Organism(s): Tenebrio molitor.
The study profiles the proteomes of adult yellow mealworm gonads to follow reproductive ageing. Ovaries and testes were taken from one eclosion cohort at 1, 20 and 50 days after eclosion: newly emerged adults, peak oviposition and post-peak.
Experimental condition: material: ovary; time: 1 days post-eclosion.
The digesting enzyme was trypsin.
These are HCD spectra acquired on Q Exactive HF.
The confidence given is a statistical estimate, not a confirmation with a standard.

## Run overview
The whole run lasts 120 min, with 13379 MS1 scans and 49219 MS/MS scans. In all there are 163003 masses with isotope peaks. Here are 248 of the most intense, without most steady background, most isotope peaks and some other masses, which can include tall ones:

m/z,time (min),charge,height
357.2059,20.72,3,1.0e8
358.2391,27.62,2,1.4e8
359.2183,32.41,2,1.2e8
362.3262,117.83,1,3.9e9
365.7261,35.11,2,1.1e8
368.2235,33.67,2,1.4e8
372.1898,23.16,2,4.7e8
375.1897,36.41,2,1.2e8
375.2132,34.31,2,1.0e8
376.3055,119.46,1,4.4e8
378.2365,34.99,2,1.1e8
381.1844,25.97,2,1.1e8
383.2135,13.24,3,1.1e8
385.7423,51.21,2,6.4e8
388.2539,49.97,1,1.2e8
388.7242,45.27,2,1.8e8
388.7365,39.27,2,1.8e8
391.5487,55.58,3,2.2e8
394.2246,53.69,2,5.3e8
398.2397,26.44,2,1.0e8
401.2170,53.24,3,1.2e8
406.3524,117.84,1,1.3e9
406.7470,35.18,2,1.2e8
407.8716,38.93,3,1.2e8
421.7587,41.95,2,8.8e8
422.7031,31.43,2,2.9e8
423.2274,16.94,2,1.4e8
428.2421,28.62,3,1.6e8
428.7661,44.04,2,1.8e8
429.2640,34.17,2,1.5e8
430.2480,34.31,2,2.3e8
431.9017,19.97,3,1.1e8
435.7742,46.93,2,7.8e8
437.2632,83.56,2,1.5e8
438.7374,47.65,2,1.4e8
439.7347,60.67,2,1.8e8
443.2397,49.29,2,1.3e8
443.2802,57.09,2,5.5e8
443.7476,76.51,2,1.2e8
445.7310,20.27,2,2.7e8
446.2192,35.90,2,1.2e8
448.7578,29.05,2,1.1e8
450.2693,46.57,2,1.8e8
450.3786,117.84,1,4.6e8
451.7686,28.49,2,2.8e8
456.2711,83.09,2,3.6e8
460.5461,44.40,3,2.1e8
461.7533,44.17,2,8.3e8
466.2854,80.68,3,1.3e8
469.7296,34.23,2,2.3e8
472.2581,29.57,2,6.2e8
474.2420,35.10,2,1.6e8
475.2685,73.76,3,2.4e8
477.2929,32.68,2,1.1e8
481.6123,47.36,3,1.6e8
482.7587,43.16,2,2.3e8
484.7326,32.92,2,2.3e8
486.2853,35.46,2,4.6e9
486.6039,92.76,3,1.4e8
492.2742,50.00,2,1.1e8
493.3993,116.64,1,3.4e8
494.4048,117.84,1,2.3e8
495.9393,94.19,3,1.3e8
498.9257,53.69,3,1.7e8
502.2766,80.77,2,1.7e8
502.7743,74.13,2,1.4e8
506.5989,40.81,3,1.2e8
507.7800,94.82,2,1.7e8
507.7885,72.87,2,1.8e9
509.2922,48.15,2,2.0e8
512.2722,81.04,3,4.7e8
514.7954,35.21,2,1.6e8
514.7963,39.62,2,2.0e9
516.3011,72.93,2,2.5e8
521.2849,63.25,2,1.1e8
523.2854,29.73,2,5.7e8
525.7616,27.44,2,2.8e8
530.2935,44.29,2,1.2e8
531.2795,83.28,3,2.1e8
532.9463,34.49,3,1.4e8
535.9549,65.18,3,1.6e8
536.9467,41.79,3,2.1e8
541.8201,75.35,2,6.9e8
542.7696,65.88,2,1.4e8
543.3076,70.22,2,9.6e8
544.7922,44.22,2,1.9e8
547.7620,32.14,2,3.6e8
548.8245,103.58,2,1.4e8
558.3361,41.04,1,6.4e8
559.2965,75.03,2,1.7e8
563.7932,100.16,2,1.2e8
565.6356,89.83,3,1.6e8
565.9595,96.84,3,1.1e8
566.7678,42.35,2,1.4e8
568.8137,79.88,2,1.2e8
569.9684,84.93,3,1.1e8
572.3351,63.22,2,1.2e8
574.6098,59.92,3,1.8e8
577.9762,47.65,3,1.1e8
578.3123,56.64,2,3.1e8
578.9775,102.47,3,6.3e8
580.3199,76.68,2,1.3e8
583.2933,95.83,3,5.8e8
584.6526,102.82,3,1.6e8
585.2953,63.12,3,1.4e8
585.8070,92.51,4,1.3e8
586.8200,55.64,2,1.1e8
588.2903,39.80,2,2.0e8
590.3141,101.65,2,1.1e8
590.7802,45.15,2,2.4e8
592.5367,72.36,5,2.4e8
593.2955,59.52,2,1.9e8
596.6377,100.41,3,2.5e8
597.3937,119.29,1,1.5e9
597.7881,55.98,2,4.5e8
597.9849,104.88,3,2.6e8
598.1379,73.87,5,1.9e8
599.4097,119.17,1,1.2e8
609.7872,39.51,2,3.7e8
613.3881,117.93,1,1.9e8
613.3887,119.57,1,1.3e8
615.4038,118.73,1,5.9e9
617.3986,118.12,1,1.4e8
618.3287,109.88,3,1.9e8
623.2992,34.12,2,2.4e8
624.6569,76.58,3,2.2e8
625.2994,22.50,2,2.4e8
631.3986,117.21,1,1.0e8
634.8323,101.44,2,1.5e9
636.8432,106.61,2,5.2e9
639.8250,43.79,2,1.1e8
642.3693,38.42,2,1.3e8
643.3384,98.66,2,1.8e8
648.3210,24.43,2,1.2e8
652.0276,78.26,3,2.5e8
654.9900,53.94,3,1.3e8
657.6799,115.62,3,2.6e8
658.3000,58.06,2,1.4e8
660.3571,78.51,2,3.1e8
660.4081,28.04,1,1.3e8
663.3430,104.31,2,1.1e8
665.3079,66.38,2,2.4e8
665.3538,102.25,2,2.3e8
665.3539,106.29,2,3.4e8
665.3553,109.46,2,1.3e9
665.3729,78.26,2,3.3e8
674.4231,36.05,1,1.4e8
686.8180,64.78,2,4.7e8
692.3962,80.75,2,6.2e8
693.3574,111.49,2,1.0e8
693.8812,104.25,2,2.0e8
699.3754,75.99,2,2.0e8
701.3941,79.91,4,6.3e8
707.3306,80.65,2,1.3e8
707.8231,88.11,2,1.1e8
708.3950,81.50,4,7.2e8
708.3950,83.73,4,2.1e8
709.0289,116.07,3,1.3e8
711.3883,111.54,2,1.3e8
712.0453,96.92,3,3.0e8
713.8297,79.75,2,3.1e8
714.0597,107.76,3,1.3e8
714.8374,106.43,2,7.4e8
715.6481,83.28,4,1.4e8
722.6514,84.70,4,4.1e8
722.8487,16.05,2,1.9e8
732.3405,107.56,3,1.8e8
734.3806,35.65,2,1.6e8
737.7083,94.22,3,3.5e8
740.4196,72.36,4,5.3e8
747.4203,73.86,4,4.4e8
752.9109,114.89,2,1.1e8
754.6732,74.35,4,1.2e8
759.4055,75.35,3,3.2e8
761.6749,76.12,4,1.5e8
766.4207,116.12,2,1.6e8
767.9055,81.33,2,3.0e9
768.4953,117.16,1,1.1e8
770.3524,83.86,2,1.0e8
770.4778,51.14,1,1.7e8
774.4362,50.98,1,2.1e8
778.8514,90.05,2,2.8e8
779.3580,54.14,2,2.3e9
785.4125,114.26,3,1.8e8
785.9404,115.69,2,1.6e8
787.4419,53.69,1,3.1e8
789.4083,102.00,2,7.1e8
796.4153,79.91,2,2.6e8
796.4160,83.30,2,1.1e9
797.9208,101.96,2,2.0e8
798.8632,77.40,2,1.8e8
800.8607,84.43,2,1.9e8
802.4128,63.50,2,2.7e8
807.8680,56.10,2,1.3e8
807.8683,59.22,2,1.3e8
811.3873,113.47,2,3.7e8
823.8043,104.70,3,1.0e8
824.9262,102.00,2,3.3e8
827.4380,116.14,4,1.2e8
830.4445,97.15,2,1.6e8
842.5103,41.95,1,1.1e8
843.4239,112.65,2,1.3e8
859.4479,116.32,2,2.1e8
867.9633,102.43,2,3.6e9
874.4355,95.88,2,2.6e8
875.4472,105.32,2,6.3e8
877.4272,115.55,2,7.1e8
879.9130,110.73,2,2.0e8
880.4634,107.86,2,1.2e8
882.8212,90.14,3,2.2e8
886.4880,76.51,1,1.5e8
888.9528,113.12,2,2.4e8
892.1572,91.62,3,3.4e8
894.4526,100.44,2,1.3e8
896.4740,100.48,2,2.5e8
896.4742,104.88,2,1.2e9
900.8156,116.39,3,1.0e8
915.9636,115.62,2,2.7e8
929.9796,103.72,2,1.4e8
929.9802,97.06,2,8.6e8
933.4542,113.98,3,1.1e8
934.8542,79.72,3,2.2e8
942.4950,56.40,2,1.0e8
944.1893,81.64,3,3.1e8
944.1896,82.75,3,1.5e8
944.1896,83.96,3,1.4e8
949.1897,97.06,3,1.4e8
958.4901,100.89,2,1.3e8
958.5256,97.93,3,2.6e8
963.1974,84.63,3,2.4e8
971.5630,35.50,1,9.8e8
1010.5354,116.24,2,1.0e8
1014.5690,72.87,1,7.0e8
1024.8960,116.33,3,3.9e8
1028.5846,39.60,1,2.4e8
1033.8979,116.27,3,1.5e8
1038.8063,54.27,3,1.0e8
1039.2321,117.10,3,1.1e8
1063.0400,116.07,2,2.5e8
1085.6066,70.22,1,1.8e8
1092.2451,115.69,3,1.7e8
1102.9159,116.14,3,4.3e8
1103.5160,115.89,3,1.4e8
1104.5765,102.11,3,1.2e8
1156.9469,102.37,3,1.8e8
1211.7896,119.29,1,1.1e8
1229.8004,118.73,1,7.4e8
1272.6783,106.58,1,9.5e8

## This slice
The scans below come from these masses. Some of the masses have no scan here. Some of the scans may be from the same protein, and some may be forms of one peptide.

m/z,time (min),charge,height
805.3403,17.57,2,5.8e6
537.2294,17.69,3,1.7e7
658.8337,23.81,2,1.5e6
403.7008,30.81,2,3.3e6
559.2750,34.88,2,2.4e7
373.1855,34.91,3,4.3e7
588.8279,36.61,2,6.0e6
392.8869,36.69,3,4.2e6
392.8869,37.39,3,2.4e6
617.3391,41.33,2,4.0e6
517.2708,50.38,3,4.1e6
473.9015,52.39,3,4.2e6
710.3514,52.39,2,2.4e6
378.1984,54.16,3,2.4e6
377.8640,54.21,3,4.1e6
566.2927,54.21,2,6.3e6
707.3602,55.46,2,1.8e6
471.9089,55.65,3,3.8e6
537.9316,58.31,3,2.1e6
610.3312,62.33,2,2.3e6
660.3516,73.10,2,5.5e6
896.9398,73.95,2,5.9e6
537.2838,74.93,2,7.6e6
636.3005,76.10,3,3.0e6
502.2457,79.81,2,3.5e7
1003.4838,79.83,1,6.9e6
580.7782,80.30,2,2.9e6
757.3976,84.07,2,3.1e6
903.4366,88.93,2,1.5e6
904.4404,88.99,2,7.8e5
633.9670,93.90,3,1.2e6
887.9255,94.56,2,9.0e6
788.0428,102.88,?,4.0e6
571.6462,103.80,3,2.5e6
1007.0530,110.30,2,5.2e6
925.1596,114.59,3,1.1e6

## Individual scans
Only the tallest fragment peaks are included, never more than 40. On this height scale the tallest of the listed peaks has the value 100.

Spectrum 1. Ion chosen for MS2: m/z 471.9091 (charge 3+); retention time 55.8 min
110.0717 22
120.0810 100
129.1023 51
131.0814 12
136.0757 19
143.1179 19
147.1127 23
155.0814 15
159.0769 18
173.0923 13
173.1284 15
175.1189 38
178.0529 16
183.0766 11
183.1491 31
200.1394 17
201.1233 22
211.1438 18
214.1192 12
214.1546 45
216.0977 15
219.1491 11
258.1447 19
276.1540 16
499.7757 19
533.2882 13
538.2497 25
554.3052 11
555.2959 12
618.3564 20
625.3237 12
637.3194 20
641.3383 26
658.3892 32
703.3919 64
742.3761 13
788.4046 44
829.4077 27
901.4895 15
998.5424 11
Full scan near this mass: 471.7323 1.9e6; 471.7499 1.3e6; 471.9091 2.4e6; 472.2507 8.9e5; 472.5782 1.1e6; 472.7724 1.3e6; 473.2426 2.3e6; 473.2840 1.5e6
Proposed sequence: EASQPLFSHLER
Reliability: 99%
Protein: CLIC N-terminal domain-containing protein (GEV33_009760, A0A8J6HG63)
Fragment annotation: 120.08 F immonium, 788.40 y6, 175.12 y1, 641.34 y5, 110.07 H immonium, 499.78 y8++, 901.49 y7, 173.09 a2, 555.30 y9-NH3++, 998.54 y8, 554.31 y4, 183.08 b2-H2O

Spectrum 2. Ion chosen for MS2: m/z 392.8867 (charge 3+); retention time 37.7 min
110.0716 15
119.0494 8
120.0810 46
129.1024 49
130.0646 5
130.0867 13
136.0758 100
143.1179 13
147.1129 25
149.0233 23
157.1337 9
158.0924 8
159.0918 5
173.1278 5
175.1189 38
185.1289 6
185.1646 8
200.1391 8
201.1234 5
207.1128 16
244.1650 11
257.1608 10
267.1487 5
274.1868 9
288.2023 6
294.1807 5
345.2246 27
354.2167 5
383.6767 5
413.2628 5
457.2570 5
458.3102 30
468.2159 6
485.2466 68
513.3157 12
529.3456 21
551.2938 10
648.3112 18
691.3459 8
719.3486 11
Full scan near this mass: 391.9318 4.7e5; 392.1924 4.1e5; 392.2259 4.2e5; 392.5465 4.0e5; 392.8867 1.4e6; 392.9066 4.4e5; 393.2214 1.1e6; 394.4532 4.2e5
Proposed sequence: RVNDYALAVR
Reliability: 99%
Protein: Cytochrome c oxidase subunit 5A, mitochondrial (GEV33_004642, A0A8J6LEA4)
Fragment annotation: 136.08 Y immonium, 485.25 b4, 120.08 b2-NH3++, 175.12 y1, 458.31 y4, 345.22 y3, 529.35 y5, 648.31 b5, 719.35 b6, 257.16 y2-NH3, 274.19 y2, 157.13 AL-CO internal, 158.09 y1-NH3, 185.13 AL internal, 468.22 b4-NH3

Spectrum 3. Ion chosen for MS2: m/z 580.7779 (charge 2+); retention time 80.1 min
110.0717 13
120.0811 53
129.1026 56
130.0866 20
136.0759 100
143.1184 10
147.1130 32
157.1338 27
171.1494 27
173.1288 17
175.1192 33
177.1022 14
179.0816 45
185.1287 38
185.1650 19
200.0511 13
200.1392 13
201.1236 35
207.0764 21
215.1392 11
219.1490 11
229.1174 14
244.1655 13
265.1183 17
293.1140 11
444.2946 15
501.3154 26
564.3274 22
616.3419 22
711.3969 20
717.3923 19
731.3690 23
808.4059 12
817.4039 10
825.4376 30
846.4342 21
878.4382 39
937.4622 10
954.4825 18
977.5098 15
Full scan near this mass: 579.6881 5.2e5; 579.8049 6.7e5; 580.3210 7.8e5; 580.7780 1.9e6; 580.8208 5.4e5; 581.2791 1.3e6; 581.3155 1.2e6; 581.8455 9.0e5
Proposed sequence: (carb)-YENFFNRK
Reliability: 90%
Protein: Cytochrome c oxidase subunit 5A, mitochondrial (GEV33_004642, A0A8J6LEA4)
Fragment annotation: 136.08 Y immonium, 129.10 y1-H2O, 120.08 F immonium, 179.08 a1, 147.11 y1, 825.44 y6, 564.33 y4, 207.08 b1, 130.09 y1-NH3, 711.40 y5, 954.48 y7, 808.41 y6-NH3, 937.46 y7-NH3

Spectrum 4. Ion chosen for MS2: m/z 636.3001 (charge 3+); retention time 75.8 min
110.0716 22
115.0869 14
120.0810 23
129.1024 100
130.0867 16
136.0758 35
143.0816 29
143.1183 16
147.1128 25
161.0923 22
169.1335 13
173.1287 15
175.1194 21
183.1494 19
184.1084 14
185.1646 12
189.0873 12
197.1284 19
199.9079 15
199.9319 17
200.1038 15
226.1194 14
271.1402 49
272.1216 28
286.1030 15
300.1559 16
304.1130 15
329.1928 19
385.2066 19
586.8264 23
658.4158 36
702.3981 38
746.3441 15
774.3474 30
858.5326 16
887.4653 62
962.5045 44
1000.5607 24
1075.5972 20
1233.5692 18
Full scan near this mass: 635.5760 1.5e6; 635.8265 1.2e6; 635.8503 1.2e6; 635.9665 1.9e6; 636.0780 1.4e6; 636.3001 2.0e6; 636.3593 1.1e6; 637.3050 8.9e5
Proposed sequence: TSDAAQVSTDALHDAFEK isolated at M+1
Reliability: 90%
Protein: Laminin G domain-containing protein (GEV33_008051, A0A8J6HHD1)
Fragment annotation: 129.10 y1-H2O, 147.11 y1, 120.08 F immonium, 161.09 a2, 110.07 H immonium, 1233.57 y11, 130.09 y1-NH3, 304.11 b3, 746.34 y6, 286.10 b3-H2O, 189.09 b2

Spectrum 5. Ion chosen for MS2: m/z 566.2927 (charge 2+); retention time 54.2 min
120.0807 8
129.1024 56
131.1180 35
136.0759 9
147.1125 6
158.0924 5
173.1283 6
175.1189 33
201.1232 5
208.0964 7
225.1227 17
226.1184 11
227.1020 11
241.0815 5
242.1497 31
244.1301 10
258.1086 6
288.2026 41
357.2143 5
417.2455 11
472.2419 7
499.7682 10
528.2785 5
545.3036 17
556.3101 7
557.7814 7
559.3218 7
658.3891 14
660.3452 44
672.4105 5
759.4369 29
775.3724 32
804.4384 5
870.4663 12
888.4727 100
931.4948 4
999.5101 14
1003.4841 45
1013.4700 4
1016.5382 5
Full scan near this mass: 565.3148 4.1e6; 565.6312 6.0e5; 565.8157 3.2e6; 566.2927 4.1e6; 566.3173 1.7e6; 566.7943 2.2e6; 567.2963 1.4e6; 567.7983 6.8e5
Proposed sequence: KDIDGWEIR
Reliability: 99%
Protein: Cytochrome c oxidase subunit 5A, mitochondrial (GEV33_004642, A0A8J6LEA4)
Fragment annotation: 1003.48 y8, 660.35 y5, 288.20 y2, 175.12 y1, 775.37 y6, 417.25 y3, 227.10 b2-NH3, 226.12 b2-H2O, 244.13 b2, 472.24 b4, 557.78 p-NH3++, 357.21 b3, 158.09 y1-NH3
Probably co-isolated: LQETLQELR (2+), giving 242.15 b2, 545.30 y4, 658.39 y5, 759.44 y6, 888.47 y7, 1016.54 y8

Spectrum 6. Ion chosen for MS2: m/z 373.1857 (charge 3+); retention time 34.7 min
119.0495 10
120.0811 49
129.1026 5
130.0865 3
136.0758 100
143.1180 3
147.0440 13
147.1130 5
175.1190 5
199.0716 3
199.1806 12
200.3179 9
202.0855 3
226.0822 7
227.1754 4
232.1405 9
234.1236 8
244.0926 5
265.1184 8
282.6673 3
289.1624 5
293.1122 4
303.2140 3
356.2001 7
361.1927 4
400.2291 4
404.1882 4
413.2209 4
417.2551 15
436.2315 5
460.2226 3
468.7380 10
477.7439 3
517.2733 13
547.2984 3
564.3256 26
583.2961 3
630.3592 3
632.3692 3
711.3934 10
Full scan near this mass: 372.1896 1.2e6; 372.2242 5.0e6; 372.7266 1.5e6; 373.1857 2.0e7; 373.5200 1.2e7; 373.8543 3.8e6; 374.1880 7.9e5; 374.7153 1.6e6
Relative to scan 3, the neutral mass is about 43.01 Da lighter. Shared peaks include scan 3's y1, y4 and y5.
Proposed sequence: YENFFNRK
Reliability: 99%
Protein: Cytochrome c oxidase subunit 5A, mitochondrial (GEV33_004642, A0A8J6LEA4)
Fragment annotation: 136.08 Y immonium, 120.08 F immonium, 564.33 y4, 417.26 y3, 468.74 y7-H2O++, 711.39 y5, 265.12 a2, 356.20 y5++, 226.08 EN-H2O internal, 244.09 EN internal, 147.11 y1, 129.10 y1-H2O, 413.22 y6++, 400.23 y3-NH3, 293.11 b2, 547.30 y4-NH3, 477.74 y7++, 303.21 y2, 282.67 y4++, 130.09 y1-NH3

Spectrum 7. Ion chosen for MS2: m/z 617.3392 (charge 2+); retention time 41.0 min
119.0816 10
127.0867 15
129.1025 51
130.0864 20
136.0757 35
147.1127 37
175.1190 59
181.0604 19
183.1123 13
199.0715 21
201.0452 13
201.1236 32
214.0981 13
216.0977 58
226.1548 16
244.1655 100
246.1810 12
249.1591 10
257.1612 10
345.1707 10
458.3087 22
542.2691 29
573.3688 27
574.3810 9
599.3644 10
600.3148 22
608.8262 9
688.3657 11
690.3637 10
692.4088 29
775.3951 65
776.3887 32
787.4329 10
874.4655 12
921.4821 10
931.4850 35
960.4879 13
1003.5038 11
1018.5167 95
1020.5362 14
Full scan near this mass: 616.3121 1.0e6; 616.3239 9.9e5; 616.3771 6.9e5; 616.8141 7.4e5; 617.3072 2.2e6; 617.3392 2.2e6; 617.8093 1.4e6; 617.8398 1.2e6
Compared with scan 2, this peptide measures about 57.03 Da heavier. The peaks in common include scan 2's y1 and y4. Moved by the same mass: scan 2's b4 to 542.27.
Proposed sequence: (cam)-RVNDYALAVR
Reliability: 85%
Protein: Cytochrome c oxidase subunit 5A, mitochondrial (GEV33_004642, A0A8J6LEA4)
Fragment annotation: 175.12 y1, 136.08 Y immonium, 692.41 y6, 542.27 b4, 458.31 y4, 1020.54 y9, 960.49 b8, 921.48 y8, 257.16 y2-NH3, 608.83 p-NH3++

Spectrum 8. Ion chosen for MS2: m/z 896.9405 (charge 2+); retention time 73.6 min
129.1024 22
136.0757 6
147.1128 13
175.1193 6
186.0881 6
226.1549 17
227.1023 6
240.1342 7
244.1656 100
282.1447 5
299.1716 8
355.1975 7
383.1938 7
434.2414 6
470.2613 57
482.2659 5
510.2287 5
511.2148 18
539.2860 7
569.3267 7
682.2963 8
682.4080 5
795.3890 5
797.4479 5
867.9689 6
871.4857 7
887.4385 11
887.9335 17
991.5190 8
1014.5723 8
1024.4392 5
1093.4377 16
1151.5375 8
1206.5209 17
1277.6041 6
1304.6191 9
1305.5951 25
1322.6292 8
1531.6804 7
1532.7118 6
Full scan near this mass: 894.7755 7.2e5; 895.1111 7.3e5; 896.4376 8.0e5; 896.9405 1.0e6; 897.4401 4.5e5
Proposed sequence: QGINDLC(cam)GHDLVPEPK isolated at M+1
Reliability: 99%
Protein: Cytochrome c oxidase subunit 5A, mitochondrial (GEV33_004642, A0A8J6LEA4)
Fragment annotation: 244.17 y2, 470.26 y4, 1305.60 b12-NH3, 129.10 y1-H2O, 511.21 b5-NH3, 226.15 y2-H2O, 887.93 p-NH3++, 1206.52 b11-NH3, 1093.44 b10-NH3, 147.11 y1, 887.44 p-H2O++, 1304.62 b12-H2O, 299.17 b3, 1322.63 b12, 991.52 y9, 1151.54 y10, 569.33 y5, 355.20 y3-H2O, 1531.68 b14-NH3, 227.10 PE internal, 186.09 b2, 510.23 b5-H2O, 795.39 y14-NH3++, 682.41 y6, 282.14 b3-NH3, 797.45 y7

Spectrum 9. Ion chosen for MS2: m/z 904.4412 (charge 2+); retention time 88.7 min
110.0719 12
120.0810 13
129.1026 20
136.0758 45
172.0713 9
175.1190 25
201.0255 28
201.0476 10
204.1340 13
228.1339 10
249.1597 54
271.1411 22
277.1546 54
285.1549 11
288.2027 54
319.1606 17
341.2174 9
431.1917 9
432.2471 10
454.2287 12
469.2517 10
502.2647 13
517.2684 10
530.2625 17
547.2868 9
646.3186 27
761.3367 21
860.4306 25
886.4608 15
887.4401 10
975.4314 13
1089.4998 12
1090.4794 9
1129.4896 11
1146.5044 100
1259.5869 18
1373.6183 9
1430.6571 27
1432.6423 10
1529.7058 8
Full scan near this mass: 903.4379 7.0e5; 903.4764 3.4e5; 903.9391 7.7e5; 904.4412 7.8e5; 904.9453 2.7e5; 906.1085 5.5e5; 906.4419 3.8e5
Proposed sequence: LYVGNIGNDVDENDLR isolated at M+2
Reliability: 99%
Protein: Uncharacterized protein (GEV33_006697, A0A8J6LJG9)
Fragment annotation: 1146.50 y10, 249.16 a2, 277.15 b2, 288.20 y2, 136.08 Y immonium, 1430.66 y13, 646.32 y5, 175.12 y1, 271.14 VGN internal, 761.34 y6, 1259.59 y11, 530.26 b5-NH3, 975.43 y8, 1089.50 y9, 1129.49 y10-NH3, 285.15 GNI internal, 517.27 y4, 228.13 NI internal, 547.29 b5, 172.07 GN internal, 1373.62 y12, 1529.71 y14

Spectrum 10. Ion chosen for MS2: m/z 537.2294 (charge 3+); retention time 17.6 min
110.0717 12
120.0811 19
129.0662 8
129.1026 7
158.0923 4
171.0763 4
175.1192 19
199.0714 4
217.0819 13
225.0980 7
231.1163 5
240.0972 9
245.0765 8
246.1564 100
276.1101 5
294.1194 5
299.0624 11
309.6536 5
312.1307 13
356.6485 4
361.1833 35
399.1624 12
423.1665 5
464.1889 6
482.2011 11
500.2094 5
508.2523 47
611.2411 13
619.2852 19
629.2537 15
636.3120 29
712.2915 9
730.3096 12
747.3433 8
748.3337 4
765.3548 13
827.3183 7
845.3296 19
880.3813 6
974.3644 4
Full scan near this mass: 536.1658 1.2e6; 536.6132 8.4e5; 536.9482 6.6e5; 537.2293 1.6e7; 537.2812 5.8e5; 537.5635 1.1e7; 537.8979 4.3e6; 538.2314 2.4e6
Proposed sequence: SSHSTETDEQFDAR
Reliability: 99%
Protein: Cytochrome c oxidase subunit 5A, mitochondrial (GEV33_004642, A0A8J6LEA4)
Fragment annotation: 246.16 y2, 508.25 y4, 361.18 y3, 636.31 y5, 175.12 y1, 845.33 b8, 120.08 F immonium, 619.29 y5-NH3, 629.25 b6, 312.13 b3, 217.08 TD internal, 611.24 b6-H2O, 765.35 y6, 399.16 b4, 110.07 H immonium, 482.20 b5-H2O, 712.29 b7-H2O, 245.08 DE internal, 747.34 y6-H2O, 225.10 SH internal, 827.32 b8-H2O, 880.38 y7, 294.12 b3-H2O, 500.21 b5, 309.65 y5-H2O++, 423.17 b8++, 748.33 y6-NH3, 356.65 b7-H2O++, 199.07 TD-H2O internal, 974.36 b9, 158.09 y1-NH3

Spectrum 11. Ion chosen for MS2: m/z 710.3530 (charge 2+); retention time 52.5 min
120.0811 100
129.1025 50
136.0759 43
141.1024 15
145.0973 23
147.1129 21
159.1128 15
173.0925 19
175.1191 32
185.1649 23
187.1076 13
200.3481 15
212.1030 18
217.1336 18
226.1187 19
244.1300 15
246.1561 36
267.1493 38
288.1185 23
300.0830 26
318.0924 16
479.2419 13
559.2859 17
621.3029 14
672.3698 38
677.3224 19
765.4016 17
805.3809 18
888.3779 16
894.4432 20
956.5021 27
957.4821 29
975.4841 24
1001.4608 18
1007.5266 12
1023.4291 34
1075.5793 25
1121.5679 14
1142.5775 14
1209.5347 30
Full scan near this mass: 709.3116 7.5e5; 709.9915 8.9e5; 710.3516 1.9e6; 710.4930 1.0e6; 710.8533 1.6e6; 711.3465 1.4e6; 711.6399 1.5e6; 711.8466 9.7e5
Proposed sequence: NPSNLEDLTTSTK
Reliability: 90%
Protein: Laminin G domain-containing protein (GEV33_008051, A0A8J6HHD1)
Fragment annotation: 129.10 y1-H2O, 147.11 y1, 894.44 y8, 212.10 b2, 765.40 y7, 1121.57 y10, 1007.53 y9

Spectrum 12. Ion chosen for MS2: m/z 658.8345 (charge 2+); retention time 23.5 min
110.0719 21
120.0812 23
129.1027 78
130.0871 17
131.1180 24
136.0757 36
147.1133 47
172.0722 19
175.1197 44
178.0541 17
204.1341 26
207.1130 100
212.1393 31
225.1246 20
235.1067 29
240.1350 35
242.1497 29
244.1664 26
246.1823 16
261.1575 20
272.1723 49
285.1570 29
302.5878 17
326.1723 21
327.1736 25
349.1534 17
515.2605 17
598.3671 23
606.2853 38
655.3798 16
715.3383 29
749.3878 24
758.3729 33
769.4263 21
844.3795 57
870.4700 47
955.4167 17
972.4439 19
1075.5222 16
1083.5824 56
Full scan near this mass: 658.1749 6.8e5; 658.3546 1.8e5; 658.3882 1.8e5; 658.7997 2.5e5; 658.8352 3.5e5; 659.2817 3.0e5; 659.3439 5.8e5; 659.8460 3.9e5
Proposed sequence: IQGHSLDQAYGK
Reliability: 60%
Protein: Laminin G domain-containing protein (GEV33_008051, A0A8J6HHD1), if the peptide is right
Fragment annotation: 129.10 y1-H2O, 147.11 y1, 136.08 Y immonium, 242.15 b2, 204.13 y2, 110.07 H immonium, 225.12 b2-NH3, 130.09 y1-NH3, 1075.52 y10

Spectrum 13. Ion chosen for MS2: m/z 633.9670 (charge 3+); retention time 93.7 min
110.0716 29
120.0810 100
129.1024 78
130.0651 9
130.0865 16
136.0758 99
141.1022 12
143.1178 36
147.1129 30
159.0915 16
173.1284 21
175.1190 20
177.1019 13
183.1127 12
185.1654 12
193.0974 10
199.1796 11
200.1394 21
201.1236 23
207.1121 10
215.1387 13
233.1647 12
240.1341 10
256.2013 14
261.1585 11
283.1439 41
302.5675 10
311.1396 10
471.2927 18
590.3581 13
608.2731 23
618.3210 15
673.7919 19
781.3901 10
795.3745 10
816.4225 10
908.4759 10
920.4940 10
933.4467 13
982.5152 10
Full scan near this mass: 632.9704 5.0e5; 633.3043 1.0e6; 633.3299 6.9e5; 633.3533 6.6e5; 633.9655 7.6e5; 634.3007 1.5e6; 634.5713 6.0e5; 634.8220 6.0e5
Proposed sequence: FYFC(cam)DGQWHTIQAVK
Reliability: 35%
Protein: Laminin G domain-containing protein (GEV33_008051, A0A8J6HHD1), if the peptide is right
Fragment annotation: 120.08 F immonium, 136.08 Y immonium, 129.10 y1-H2O, 283.14 a2, 147.11 y1, 110.07 H immonium, 130.09 y1-NH3, 159.09 W immonium, 215.14 TI internal, 795.37 y13++, 311.14 b2

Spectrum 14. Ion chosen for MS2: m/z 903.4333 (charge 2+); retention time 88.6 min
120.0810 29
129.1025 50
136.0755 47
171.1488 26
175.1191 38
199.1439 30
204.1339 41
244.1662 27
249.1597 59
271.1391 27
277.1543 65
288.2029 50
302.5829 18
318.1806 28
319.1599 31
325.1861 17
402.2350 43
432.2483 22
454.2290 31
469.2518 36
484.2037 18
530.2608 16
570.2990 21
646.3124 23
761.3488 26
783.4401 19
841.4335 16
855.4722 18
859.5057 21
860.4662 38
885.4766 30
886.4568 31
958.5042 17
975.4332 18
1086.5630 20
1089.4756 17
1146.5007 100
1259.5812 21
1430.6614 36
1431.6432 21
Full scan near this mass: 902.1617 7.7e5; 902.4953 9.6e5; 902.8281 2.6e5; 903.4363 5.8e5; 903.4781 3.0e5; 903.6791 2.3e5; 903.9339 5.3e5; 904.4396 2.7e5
Proposed sequence: LYVGNIGNDVDENDLR
Reliability: 99%
Protein: Uncharacterized protein (GEV33_006697, A0A8J6LJG9)
Fragment annotation: 1146.50 y10, 277.15 b2, 249.16 a2, 288.20 y2, 136.08 Y immonium, 175.12 y1, 1430.66 y13, 271.14 VGN internal, 761.35 y6, 646.31 y5, 1259.58 y11, 975.43 y8, 1089.48 y9, 530.26 b5-NH3

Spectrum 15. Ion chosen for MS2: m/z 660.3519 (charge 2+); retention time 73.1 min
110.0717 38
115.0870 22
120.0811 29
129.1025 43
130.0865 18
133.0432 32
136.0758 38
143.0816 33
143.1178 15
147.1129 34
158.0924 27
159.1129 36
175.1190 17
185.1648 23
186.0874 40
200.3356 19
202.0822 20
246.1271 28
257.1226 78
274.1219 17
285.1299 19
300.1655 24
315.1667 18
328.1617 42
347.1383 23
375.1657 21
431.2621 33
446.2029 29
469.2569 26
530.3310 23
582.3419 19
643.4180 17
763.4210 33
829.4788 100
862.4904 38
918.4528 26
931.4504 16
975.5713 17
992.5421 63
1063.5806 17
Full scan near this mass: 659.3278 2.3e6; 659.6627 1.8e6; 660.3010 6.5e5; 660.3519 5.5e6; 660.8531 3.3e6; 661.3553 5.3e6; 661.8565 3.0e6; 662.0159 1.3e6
Proposed sequence: AANAYGEIVNAVK
Reliability: 99%
Protein: Laminin G domain-containing protein (GEV33_008051, A0A8J6HHD1)
Fragment annotation: 829.48 y8, 257.12 b3, 992.54 y9, 129.10 y1-H2O, 328.16 b4, 186.09 AN internal, 136.08 Y immonium, 147.11 y1, 143.08 b2, 431.26 y4, 158.09 AN-CO internal, 300.17 a4, 530.33 y5, 115.09 a2, 130.09 y1-NH3, 1063.58 y10, 643.42 y6

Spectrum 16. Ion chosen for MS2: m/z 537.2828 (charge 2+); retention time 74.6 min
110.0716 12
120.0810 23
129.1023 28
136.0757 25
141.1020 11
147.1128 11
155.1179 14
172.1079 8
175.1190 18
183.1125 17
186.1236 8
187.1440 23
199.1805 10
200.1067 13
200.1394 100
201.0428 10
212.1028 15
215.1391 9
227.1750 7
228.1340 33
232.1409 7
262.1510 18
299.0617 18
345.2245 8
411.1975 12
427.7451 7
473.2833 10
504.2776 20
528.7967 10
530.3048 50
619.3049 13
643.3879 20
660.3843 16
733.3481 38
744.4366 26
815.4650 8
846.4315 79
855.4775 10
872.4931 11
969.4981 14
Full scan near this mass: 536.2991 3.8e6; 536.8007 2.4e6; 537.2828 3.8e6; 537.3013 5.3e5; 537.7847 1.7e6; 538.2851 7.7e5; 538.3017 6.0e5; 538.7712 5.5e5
Proposed sequence: NILNDLESR
Reliability: 99%
Protein: Laminin G domain-containing protein (GEV33_008051, A0A8J6HHD1)
Fragment annotation: 200.14 a2, 846.43 y7, 733.35 y6, 228.13 b2, 504.28 y4, 262.15 y2, 175.12 y1, 619.30 y5, 199.18 IL-CO internal, 227.18 IL internal

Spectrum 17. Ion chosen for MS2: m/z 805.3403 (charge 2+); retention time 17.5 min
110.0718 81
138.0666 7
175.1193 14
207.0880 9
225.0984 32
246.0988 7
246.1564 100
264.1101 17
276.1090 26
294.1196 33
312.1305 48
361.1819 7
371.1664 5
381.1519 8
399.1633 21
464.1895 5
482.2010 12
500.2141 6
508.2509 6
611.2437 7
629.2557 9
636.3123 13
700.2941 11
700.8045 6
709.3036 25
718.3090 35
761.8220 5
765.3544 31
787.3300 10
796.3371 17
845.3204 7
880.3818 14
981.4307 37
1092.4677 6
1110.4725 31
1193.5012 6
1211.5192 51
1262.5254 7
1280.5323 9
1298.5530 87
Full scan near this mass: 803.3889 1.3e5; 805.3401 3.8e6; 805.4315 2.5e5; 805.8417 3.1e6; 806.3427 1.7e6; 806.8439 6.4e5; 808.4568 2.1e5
Same neutral mass as scan 10, at another charge and at about the same time. Shared peaks include scan 10's b6, y1, y2, y3, y4, y5, y6 and y7.
Proposed sequence: SSHSTETDEQFDAR
Reliability: 99%
Protein: Cytochrome c oxidase subunit 5A, mitochondrial (GEV33_004642, A0A8J6LEA4)
Fragment annotation: 246.16 y2, 1298.55 y11, 110.07 H immonium, 1211.52 y10, 312.13 b3, 981.43 y8, 718.31 y12++, 294.12 b3-H2O, 225.10 SH internal, 765.35 y6, 1110.47 y9, 709.30 y12-H2O++, 399.16 b4, 796.34 p-H2O++, 880.38 y7, 175.12 y1, 636.31 y5, 482.20 b5-H2O, 207.09 SH-H2O internal, 1280.53 y11-H2O, 629.26 b6, 381.15 b4-H2O, 611.24 b6-H2O, 361.18 y3, 1092.47 y9-H2O, 500.21 b5, 1193.50 y10-H2O, 508.25 y4, 371.17 a4, 761.82 y13++

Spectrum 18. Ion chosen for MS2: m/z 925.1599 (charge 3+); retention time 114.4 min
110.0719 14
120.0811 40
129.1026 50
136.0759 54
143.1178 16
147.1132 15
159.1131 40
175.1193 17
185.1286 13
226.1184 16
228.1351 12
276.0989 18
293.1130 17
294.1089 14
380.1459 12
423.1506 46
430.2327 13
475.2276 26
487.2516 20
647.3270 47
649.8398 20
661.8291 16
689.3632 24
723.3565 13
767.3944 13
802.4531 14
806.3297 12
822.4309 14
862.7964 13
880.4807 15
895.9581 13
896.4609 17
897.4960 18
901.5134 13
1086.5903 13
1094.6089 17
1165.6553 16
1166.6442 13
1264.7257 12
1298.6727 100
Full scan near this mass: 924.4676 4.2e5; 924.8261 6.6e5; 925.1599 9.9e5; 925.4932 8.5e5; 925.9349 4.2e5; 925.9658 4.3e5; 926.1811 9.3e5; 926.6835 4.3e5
Proposed sequence: SVPGGHNLFVQDKEVATLIENLYTK isolated at M+1
Reliability: 90%
Protein: CLIC N-terminal domain-containing protein (GEV33_009760, A0A8J6HG63)
Fragment annotation: 136.08 Y immonium, 129.10 y1-H2O, 159.11 a2, 120.08 F immonium, 1094.61 y9, 1165.66 y10, 880.48 y7, 147.11 y1, 110.07 H immonium, 767.39 y6, 862.80 y23+++, 1264.73 y11

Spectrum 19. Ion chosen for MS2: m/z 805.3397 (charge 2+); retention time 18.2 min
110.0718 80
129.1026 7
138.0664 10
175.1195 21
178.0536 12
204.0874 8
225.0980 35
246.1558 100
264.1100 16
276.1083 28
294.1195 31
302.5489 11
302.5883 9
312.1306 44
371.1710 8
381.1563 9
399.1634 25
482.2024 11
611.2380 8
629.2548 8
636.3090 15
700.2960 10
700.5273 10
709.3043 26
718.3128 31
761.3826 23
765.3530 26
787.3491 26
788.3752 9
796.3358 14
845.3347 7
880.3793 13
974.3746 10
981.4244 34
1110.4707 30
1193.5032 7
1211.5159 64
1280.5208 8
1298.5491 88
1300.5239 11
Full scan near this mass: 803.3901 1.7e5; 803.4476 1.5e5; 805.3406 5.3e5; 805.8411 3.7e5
Same precursor as scan 17. Shared peaks include that scan's y5, y6, y7, y8, y9, y10, y11 and y12++.
Proposed sequence: SSHSTETDEQFDAR
Reliability: 99%
Protein: Cytochrome c oxidase subunit 5A, mitochondrial (GEV33_004642, A0A8J6LEA4)
Fragment annotation: 246.16 y2, 1298.55 y11, 110.07 H immonium, 1211.52 y10, 312.13 b3, 225.10 SH internal, 981.42 y8, 718.31 y12++, 294.12 b3-H2O, 1110.47 y9, 765.35 y6, 709.30 y12-H2O++, 399.16 b4, 175.12 y1, 636.31 y5, 796.34 p-H2O++, 880.38 y7, 482.20 b5-H2O, 974.37 b9, 381.16 b4-H2O, 611.24 b6-H2O, 629.25 b6, 1193.50 y10-H2O, 845.33 b8

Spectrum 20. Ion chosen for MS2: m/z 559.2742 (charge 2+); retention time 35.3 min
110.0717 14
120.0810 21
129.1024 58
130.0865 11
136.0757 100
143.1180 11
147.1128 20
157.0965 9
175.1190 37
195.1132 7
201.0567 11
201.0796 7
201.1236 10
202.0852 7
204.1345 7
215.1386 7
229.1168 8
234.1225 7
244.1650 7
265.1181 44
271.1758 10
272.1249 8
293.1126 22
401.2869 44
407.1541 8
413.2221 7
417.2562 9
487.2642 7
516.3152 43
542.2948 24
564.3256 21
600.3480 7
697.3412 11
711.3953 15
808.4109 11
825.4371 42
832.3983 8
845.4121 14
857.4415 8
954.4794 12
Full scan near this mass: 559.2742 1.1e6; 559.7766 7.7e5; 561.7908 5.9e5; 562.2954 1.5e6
Same neutral mass as scan 6, in a different charge state. Shared peaks include scan 6's b2, y1, y3, y4, y5 and y6++.
Proposed sequence: YENFFNRK
Reliability: 99%
Protein: Cytochrome c oxidase subunit 5A, mitochondrial (GEV33_004642, A0A8J6LEA4)
Fragment annotation: 136.08 Y immonium, 129.10 y1-H2O, 265.12 a2, 825.44 y6, 293.11 b2, 120.08 F immonium, 564.33 y4, 147.11 y1, 711.40 y5, 954.48 y7, 130.09 y1-NH3, 808.41 y6-NH3, 417.26 y3, 407.15 b3, 413.22 y6++

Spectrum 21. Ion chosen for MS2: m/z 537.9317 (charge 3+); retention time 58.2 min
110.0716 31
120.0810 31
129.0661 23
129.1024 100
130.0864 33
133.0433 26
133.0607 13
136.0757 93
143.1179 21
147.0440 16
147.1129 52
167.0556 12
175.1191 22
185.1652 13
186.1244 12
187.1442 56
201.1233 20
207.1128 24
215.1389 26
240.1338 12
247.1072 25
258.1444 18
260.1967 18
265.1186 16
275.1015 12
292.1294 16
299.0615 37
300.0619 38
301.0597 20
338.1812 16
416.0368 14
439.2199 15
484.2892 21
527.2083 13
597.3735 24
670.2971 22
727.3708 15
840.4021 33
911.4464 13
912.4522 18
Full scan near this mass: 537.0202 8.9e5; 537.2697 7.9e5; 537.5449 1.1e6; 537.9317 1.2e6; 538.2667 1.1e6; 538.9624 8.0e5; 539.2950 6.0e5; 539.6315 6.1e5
Proposed sequence: QSC(cam)PADQDIISHIK
Reliability: 90%
Protein: CLIC N-terminal domain-containing protein (GEV33_009760, A0A8J6HG63)
Fragment annotation: 129.10 y1-H2O, 147.11 y1, 130.09 y1-NH3, 110.07 H immonium, 133.04 C(cam) immonium, 597.37 y5, 484.29 y4, 260.20 y2

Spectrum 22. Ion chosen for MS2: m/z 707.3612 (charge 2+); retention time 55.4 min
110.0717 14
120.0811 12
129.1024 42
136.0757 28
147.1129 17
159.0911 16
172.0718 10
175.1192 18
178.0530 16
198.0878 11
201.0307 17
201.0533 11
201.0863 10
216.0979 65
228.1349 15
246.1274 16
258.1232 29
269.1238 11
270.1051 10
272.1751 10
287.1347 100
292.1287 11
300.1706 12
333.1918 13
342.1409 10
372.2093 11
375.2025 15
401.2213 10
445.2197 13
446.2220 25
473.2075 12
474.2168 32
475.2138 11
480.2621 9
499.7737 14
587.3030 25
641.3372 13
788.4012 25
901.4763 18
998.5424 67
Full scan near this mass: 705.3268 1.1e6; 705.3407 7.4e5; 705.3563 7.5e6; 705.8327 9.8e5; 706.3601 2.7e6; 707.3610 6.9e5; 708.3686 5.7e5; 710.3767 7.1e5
Same neutral mass as scan 1, at another charge and at about the same time. Recurring here: that scan's y1, y5, y6, y7, y8 and y8++.
Proposed sequence: EASQPLFSHLER
Reliability: 99%
Protein: CLIC N-terminal domain-containing protein (GEV33_009760, A0A8J6HG63)
Fragment annotation: 287.13 y2-NH3, 998.54 y8, 788.40 y6, 175.12 y1, 901.48 y7, 110.07 H immonium, 499.77 y8++, 641.34 y5, 120.08 F immonium, 201.09 b2, 270.11 b3-H2O

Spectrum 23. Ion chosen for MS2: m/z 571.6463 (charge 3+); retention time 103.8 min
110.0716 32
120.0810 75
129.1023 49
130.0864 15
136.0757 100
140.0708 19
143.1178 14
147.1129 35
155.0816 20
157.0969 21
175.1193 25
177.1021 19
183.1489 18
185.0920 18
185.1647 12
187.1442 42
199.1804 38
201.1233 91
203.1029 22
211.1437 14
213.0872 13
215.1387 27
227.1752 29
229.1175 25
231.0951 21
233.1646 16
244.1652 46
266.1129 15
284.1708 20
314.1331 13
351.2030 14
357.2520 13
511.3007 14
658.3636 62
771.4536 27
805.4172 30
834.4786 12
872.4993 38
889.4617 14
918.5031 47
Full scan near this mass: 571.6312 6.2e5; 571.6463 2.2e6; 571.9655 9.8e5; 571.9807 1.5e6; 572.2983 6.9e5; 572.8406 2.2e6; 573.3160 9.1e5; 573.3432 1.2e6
Proposed sequence: ETTLEGPLTIFNLHK
Reliability: 99%
Protein: Laminin G domain-containing protein (GEV33_008051, A0A8J6HHD1)
Fragment annotation: 120.08 F immonium, 658.36 y5, 129.10 y1-H2O, 872.50 y7, 147.11 y1, 110.07 H immonium, 771.45 y6, 203.10 a2, 231.10 b2, 284.17 y2, 130.09 y1-NH3, 511.30 y4, 314.13 b3-H2O, 213.09 b2-H2O

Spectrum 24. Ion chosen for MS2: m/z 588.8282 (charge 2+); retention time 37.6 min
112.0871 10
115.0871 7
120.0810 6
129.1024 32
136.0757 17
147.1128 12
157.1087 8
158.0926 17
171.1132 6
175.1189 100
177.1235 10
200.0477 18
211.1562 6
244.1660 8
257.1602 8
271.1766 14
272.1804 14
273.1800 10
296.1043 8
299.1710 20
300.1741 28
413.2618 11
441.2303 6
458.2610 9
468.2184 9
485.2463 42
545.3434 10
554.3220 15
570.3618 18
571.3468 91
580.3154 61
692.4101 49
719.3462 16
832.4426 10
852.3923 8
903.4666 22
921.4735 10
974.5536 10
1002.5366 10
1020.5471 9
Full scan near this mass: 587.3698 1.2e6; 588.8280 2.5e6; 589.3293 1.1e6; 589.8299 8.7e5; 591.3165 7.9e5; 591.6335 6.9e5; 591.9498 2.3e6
The same neutral mass as scan 2, in a different charge state and at about the same time. Shared peaks include scan 2's b4, b6 and y1.
Proposed sequence: RVNDYALAVR
Reliability: 99%
Protein: Cytochrome c oxidase subunit 5A, mitochondrial (GEV33_004642, A0A8J6LEA4)
Fragment annotation: 175.12 y1, 580.32 p-NH3++, 692.41 y6, 485.25 b4, 903.47 b8, 136.08 Y immonium, 158.09 y1-NH3, 719.35 b6, 112.09 R-NH3 immonium, 1002.54 b9, 921.47 y8, 1020.55 y9, 468.22 b4-NH3, 157.11 y1-H2O, 257.16 y2-NH3, 171.11 AV internal

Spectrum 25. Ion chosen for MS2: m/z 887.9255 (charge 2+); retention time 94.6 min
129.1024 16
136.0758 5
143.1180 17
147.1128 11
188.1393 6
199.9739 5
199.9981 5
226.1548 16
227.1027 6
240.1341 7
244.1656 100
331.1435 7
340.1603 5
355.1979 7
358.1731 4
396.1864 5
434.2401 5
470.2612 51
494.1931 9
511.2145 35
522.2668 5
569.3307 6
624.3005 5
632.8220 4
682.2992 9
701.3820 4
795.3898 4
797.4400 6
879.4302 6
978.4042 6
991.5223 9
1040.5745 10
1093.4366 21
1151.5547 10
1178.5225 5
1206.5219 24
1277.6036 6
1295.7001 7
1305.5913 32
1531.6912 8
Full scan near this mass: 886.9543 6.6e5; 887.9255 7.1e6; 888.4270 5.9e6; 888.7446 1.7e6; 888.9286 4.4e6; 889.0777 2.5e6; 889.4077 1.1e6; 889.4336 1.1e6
Proposed sequence: (pyro)-QGINDLC(cam)GHDLVPEPK
Reliability: 99%
Protein: Cytochrome c oxidase subunit 5A, mitochondrial (GEV33_004642, A0A8J6LEA4)
Fragment annotation: 244.17 y2, 470.26 y4, 511.21 b5, 1305.59 b12, 1206.52 b11, 1093.44 b10, 226.15 y2-H2O, 129.10 y1-H2O, 147.11 y1, 1151.55 y10, 494.19 b5-NH3, 991.52 y9, 1531.69 b14, 355.20 y3-H2O, 331.14 LC(cam)G internal, 569.33 y5, 797.44 y7, 978.40 b9, 227.10 PE internal, 1277.60 a12, 1178.52 a11, 624.30 b6, 396.19 b4, 795.39 y14-NH3++, 632.82 y11++

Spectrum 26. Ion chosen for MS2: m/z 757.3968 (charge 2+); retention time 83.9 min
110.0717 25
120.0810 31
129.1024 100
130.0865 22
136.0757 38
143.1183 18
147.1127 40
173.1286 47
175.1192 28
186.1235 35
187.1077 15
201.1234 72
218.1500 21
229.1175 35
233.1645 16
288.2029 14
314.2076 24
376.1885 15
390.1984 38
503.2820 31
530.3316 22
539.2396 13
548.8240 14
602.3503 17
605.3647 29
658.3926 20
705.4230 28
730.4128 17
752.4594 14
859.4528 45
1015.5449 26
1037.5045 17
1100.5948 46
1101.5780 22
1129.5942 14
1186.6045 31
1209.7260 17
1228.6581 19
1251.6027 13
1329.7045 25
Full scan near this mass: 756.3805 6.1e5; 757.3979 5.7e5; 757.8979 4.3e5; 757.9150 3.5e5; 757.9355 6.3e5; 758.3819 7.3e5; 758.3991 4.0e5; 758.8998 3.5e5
Proposed sequence: LDVGNGVEQVINEK
Reliability: 99%
Protein: Laminin G domain-containing protein (GEV33_008051, A0A8J6HHD1)
Fragment annotation: 129.10 y1-H2O, 201.12 a2, 859.45 y7, 147.11 y1, 390.20 y3, 229.12 b2, 503.28 y4, 1186.60 y11, 1015.54 y9, 130.09 y1-NH3, 602.35 y5, 730.41 y6, 1129.59 y10

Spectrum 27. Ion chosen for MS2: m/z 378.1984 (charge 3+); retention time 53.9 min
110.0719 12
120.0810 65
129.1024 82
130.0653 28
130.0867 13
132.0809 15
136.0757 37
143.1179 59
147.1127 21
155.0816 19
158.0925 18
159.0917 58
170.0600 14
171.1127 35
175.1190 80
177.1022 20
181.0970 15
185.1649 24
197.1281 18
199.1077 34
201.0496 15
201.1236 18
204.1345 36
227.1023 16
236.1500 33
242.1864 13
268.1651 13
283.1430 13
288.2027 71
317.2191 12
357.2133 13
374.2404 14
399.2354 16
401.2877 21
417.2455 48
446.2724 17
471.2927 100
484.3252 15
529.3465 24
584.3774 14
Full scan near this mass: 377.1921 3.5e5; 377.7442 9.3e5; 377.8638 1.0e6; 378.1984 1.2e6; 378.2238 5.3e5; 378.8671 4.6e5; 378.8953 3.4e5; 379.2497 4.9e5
Proposed sequence: KDIDGWEIR isolated at M+1
Reliability: 98%
Protein: Cytochrome c oxidase subunit 5A, mitochondrial (GEV33_004642, A0A8J6LEA4)
Fragment annotation: 175.12 y1, 288.20 y2, 159.09 W immonium, 417.25 y3, 158.09 y1-NH3, 399.24 y3-H2O, 227.10 b2-NH3, 357.21 b3

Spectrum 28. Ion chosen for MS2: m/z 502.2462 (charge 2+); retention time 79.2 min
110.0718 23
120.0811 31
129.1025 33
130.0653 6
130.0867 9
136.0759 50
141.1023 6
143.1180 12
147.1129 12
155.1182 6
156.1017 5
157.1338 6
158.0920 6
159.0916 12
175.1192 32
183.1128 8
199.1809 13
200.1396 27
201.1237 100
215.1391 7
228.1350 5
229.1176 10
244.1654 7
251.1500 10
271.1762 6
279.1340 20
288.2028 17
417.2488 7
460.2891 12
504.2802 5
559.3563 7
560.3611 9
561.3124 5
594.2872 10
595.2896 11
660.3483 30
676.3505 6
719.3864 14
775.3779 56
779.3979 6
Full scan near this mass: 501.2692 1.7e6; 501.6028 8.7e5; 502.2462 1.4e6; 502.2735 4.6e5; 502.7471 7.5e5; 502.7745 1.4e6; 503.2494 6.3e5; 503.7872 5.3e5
Relative to scan 5, this peptide measures about 128.09 Da lighter. Recurring here: that scan's y1, y2, y3, y5 and y6. Moved by the same mass: that scan's b3 to 229.12 (b2 here).
Proposed sequence: DIDGWEIR
Reliability: 99%
Protein: Cytochrome c oxidase subunit 5A, mitochondrial (GEV33_004642, A0A8J6LEA4)
Fragment annotation: 201.12 a2, 775.38 y6, 175.12 y1, 660.35 y5, 288.20 y2, 159.09 W immonium, 229.12 b2, 417.25 y3, 158.09 y1-NH3, 271.18 y2-NH3

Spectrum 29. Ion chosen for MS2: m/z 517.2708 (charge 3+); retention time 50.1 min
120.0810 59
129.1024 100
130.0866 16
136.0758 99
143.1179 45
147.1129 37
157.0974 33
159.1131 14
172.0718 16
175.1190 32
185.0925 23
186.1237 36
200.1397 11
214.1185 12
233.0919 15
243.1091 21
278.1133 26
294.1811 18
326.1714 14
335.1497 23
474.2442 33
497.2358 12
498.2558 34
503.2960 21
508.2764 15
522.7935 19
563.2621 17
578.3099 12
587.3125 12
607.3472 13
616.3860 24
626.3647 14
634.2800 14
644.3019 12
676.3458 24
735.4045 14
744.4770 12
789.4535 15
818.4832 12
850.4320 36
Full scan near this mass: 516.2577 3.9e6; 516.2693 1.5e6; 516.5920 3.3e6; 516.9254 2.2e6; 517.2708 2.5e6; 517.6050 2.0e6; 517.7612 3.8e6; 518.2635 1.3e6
Proposed sequence: YNVEANDKLNTLR
Reliability: 99%
Protein: Laminin G domain-containing protein (GEV33_008051, A0A8J6HHD1)
Fragment annotation: 136.08 Y immonium, 186.12 y3-H2O++, 175.12 y1, 278.11 b2, 616.39 y5, 503.30 y4, 522.79 y9++, 587.31 y10++, 578.31 y10-H2O++, 744.48 y6
Probably co-isolated: SPDQVDVFK (2+), giving 147.11 y1, 185.09 b2, 294.18 y2, 508.28 y4, 607.35 y5, 735.40 y6, 850.43 y7

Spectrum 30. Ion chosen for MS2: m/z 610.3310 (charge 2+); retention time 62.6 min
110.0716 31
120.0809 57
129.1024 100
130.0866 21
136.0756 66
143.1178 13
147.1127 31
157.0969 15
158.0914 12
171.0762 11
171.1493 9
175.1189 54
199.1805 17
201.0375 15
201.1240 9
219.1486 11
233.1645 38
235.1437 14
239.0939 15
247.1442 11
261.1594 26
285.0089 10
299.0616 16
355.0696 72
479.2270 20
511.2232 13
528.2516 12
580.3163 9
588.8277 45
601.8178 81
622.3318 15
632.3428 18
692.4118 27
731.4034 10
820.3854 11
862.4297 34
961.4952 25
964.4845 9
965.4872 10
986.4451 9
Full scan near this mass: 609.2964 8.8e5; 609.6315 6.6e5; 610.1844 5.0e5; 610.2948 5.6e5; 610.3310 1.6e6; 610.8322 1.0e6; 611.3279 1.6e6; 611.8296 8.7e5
Proposed sequence: no reliable match

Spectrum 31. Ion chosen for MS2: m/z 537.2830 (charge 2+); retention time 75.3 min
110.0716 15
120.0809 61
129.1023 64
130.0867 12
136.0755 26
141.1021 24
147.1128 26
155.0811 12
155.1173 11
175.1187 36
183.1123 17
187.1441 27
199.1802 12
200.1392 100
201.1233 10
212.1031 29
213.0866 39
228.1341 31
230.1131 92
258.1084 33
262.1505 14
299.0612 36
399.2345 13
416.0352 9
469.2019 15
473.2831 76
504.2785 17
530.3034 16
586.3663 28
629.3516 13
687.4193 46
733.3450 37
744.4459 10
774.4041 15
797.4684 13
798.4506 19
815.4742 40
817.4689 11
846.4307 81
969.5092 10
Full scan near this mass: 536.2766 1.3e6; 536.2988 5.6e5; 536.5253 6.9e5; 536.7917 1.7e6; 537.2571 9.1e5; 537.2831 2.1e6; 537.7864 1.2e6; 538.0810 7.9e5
Same precursor as scan 16. Recurring here: scan 16's b2, y1, y2, y4, y6 and y7.
Proposed sequence: NILNDLESR
Reliability: 99%
Protein: Laminin G domain-containing protein (GEV33_008051, A0A8J6HHD1)
Fragment annotation: 200.14 a2, 846.43 y7, 733.35 y6, 175.12 y1, 228.13 b2, 504.28 y4, 262.15 y2

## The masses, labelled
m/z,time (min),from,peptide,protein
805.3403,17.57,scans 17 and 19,SSHSTETDEQFDAR,"Cytochrome c oxidase subunit 5A, mitochondrial (A0A8J6LEA4)"
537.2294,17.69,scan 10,SSHSTETDEQFDAR,"Cytochrome c oxidase subunit 5A, mitochondrial (A0A8J6LEA4)"
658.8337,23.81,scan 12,IQGHSLDQAYGK (uncertain),"Laminin G domain-containing protein (A0A8J6HHD1), if the peptide is right"
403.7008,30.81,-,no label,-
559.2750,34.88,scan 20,YENFFNRK,"Cytochrome c oxidase subunit 5A, mitochondrial (A0A8J6LEA4)"
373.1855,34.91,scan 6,YENFFNRK,"Cytochrome c oxidase subunit 5A, mitochondrial (A0A8J6LEA4)"
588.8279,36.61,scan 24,RVNDYALAVR,"Cytochrome c oxidase subunit 5A, mitochondrial (A0A8J6LEA4)"
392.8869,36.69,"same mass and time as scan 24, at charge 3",RVNDYALAVR,"Cytochrome c oxidase subunit 5A, mitochondrial (A0A8J6LEA4)"
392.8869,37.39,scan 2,RVNDYALAVR,"Cytochrome c oxidase subunit 5A, mitochondrial (A0A8J6LEA4)"
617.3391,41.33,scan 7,(cam)-RVNDYALAVR,"Cytochrome c oxidase subunit 5A, mitochondrial (A0A8J6LEA4)"
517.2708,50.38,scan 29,YNVEANDKLNTLR,Laminin G domain-containing protein (A0A8J6HHD1)
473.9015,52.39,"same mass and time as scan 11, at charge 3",NPSNLEDLTTSTK,Laminin G domain-containing protein (A0A8J6HHD1)
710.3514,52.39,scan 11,NPSNLEDLTTSTK,Laminin G domain-containing protein (A0A8J6HHD1)
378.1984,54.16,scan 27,KDIDGWEIR isolated at M+1,"Cytochrome c oxidase subunit 5A, mitochondrial (A0A8J6LEA4)"
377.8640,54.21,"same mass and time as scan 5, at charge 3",KDIDGWEIR,"Cytochrome c oxidase subunit 5A, mitochondrial (A0A8J6LEA4)"
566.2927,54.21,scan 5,KDIDGWEIR,"Cytochrome c oxidase subunit 5A, mitochondrial (A0A8J6LEA4)"
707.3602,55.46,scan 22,EASQPLFSHLER,CLIC N-terminal domain-containing protein (A0A8J6HG63)
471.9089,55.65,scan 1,EASQPLFSHLER,CLIC N-terminal domain-containing protein (A0A8J6HG63)
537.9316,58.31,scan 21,QSC(cam)PADQDIISHIK,CLIC N-terminal domain-containing protein (A0A8J6HG63)
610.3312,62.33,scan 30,no label,-
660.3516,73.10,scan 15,AANAYGEIVNAVK,Laminin G domain-containing protein (A0A8J6HHD1)
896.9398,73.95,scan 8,QGINDLC(cam)GHDLVPEPK isolated at M+1,"Cytochrome c oxidase subunit 5A, mitochondrial (A0A8J6LEA4)"
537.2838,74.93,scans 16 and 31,NILNDLESR,Laminin G domain-containing protein (A0A8J6HHD1)
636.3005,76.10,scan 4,TSDAAQVSTDALHDAFEK isolated at M+1,Laminin G domain-containing protein (A0A8J6HHD1)
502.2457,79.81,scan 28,DIDGWEIR,"Cytochrome c oxidase subunit 5A, mitochondrial (A0A8J6LEA4)"
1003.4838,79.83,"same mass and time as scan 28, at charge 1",DIDGWEIR,"Cytochrome c oxidase subunit 5A, mitochondrial (A0A8J6LEA4)"
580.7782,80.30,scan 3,(carb)-YENFFNRK,"Cytochrome c oxidase subunit 5A, mitochondrial (A0A8J6LEA4)"
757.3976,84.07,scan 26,LDVGNGVEQVINEK,Laminin G domain-containing protein (A0A8J6HHD1)
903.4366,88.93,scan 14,LYVGNIGNDVDENDLR,Uncharacterized protein (A0A8J6LJG9)
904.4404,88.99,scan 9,LYVGNIGNDVDENDLR isolated at M+2,Uncharacterized protein (A0A8J6LJG9)
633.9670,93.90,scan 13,FYFC(cam)DGQWHTIQAVK (only a guess),"Laminin G domain-containing protein (A0A8J6HHD1), if the peptide is right"
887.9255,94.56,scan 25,(pyro)-QGINDLC(cam)GHDLVPEPK,"Cytochrome c oxidase subunit 5A, mitochondrial (A0A8J6LEA4)"
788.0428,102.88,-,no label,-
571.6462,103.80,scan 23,ETTLEGPLTIFNLHK,Laminin G domain-containing protein (A0A8J6HHD1)
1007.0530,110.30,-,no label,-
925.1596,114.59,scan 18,SVPGGHNLFVQDKEVATLIENLYTK isolated at M+1,CLIC N-terminal domain-containing protein (A0A8J6HG63)

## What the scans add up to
- Scans 1, 18, 21 and 22: 3 peptides of CLIC N-terminal domain-containing protein (GEV33_009760, A0A8J6HG63). These scans cover residues 108-132, 147-158 and 224-237 of its 265 residues.
- Scans 2, 3, 5, 6, 7, 8, 10, 17, 19, 20, 24, 25, 27 and 28: 6 peptides of Cytochrome c oxidase subunit 5A, mitochondrial (GEV33_004642, A0A8J6LEA4). These scans cover residues 31-76 and 87-96 of its 151 residues.
- Scans 4, 11, 15, 16, 23, 26, 29 and 31: 7 peptides of Laminin G domain-containing protein (GEV33_008051, A0A8J6HHD1). These scans cover residues 37-58, 113-125, 152-169, 345-357, 404-417 and 455-469 of its 1704 residues. Scans 12 and 13 may belong here too.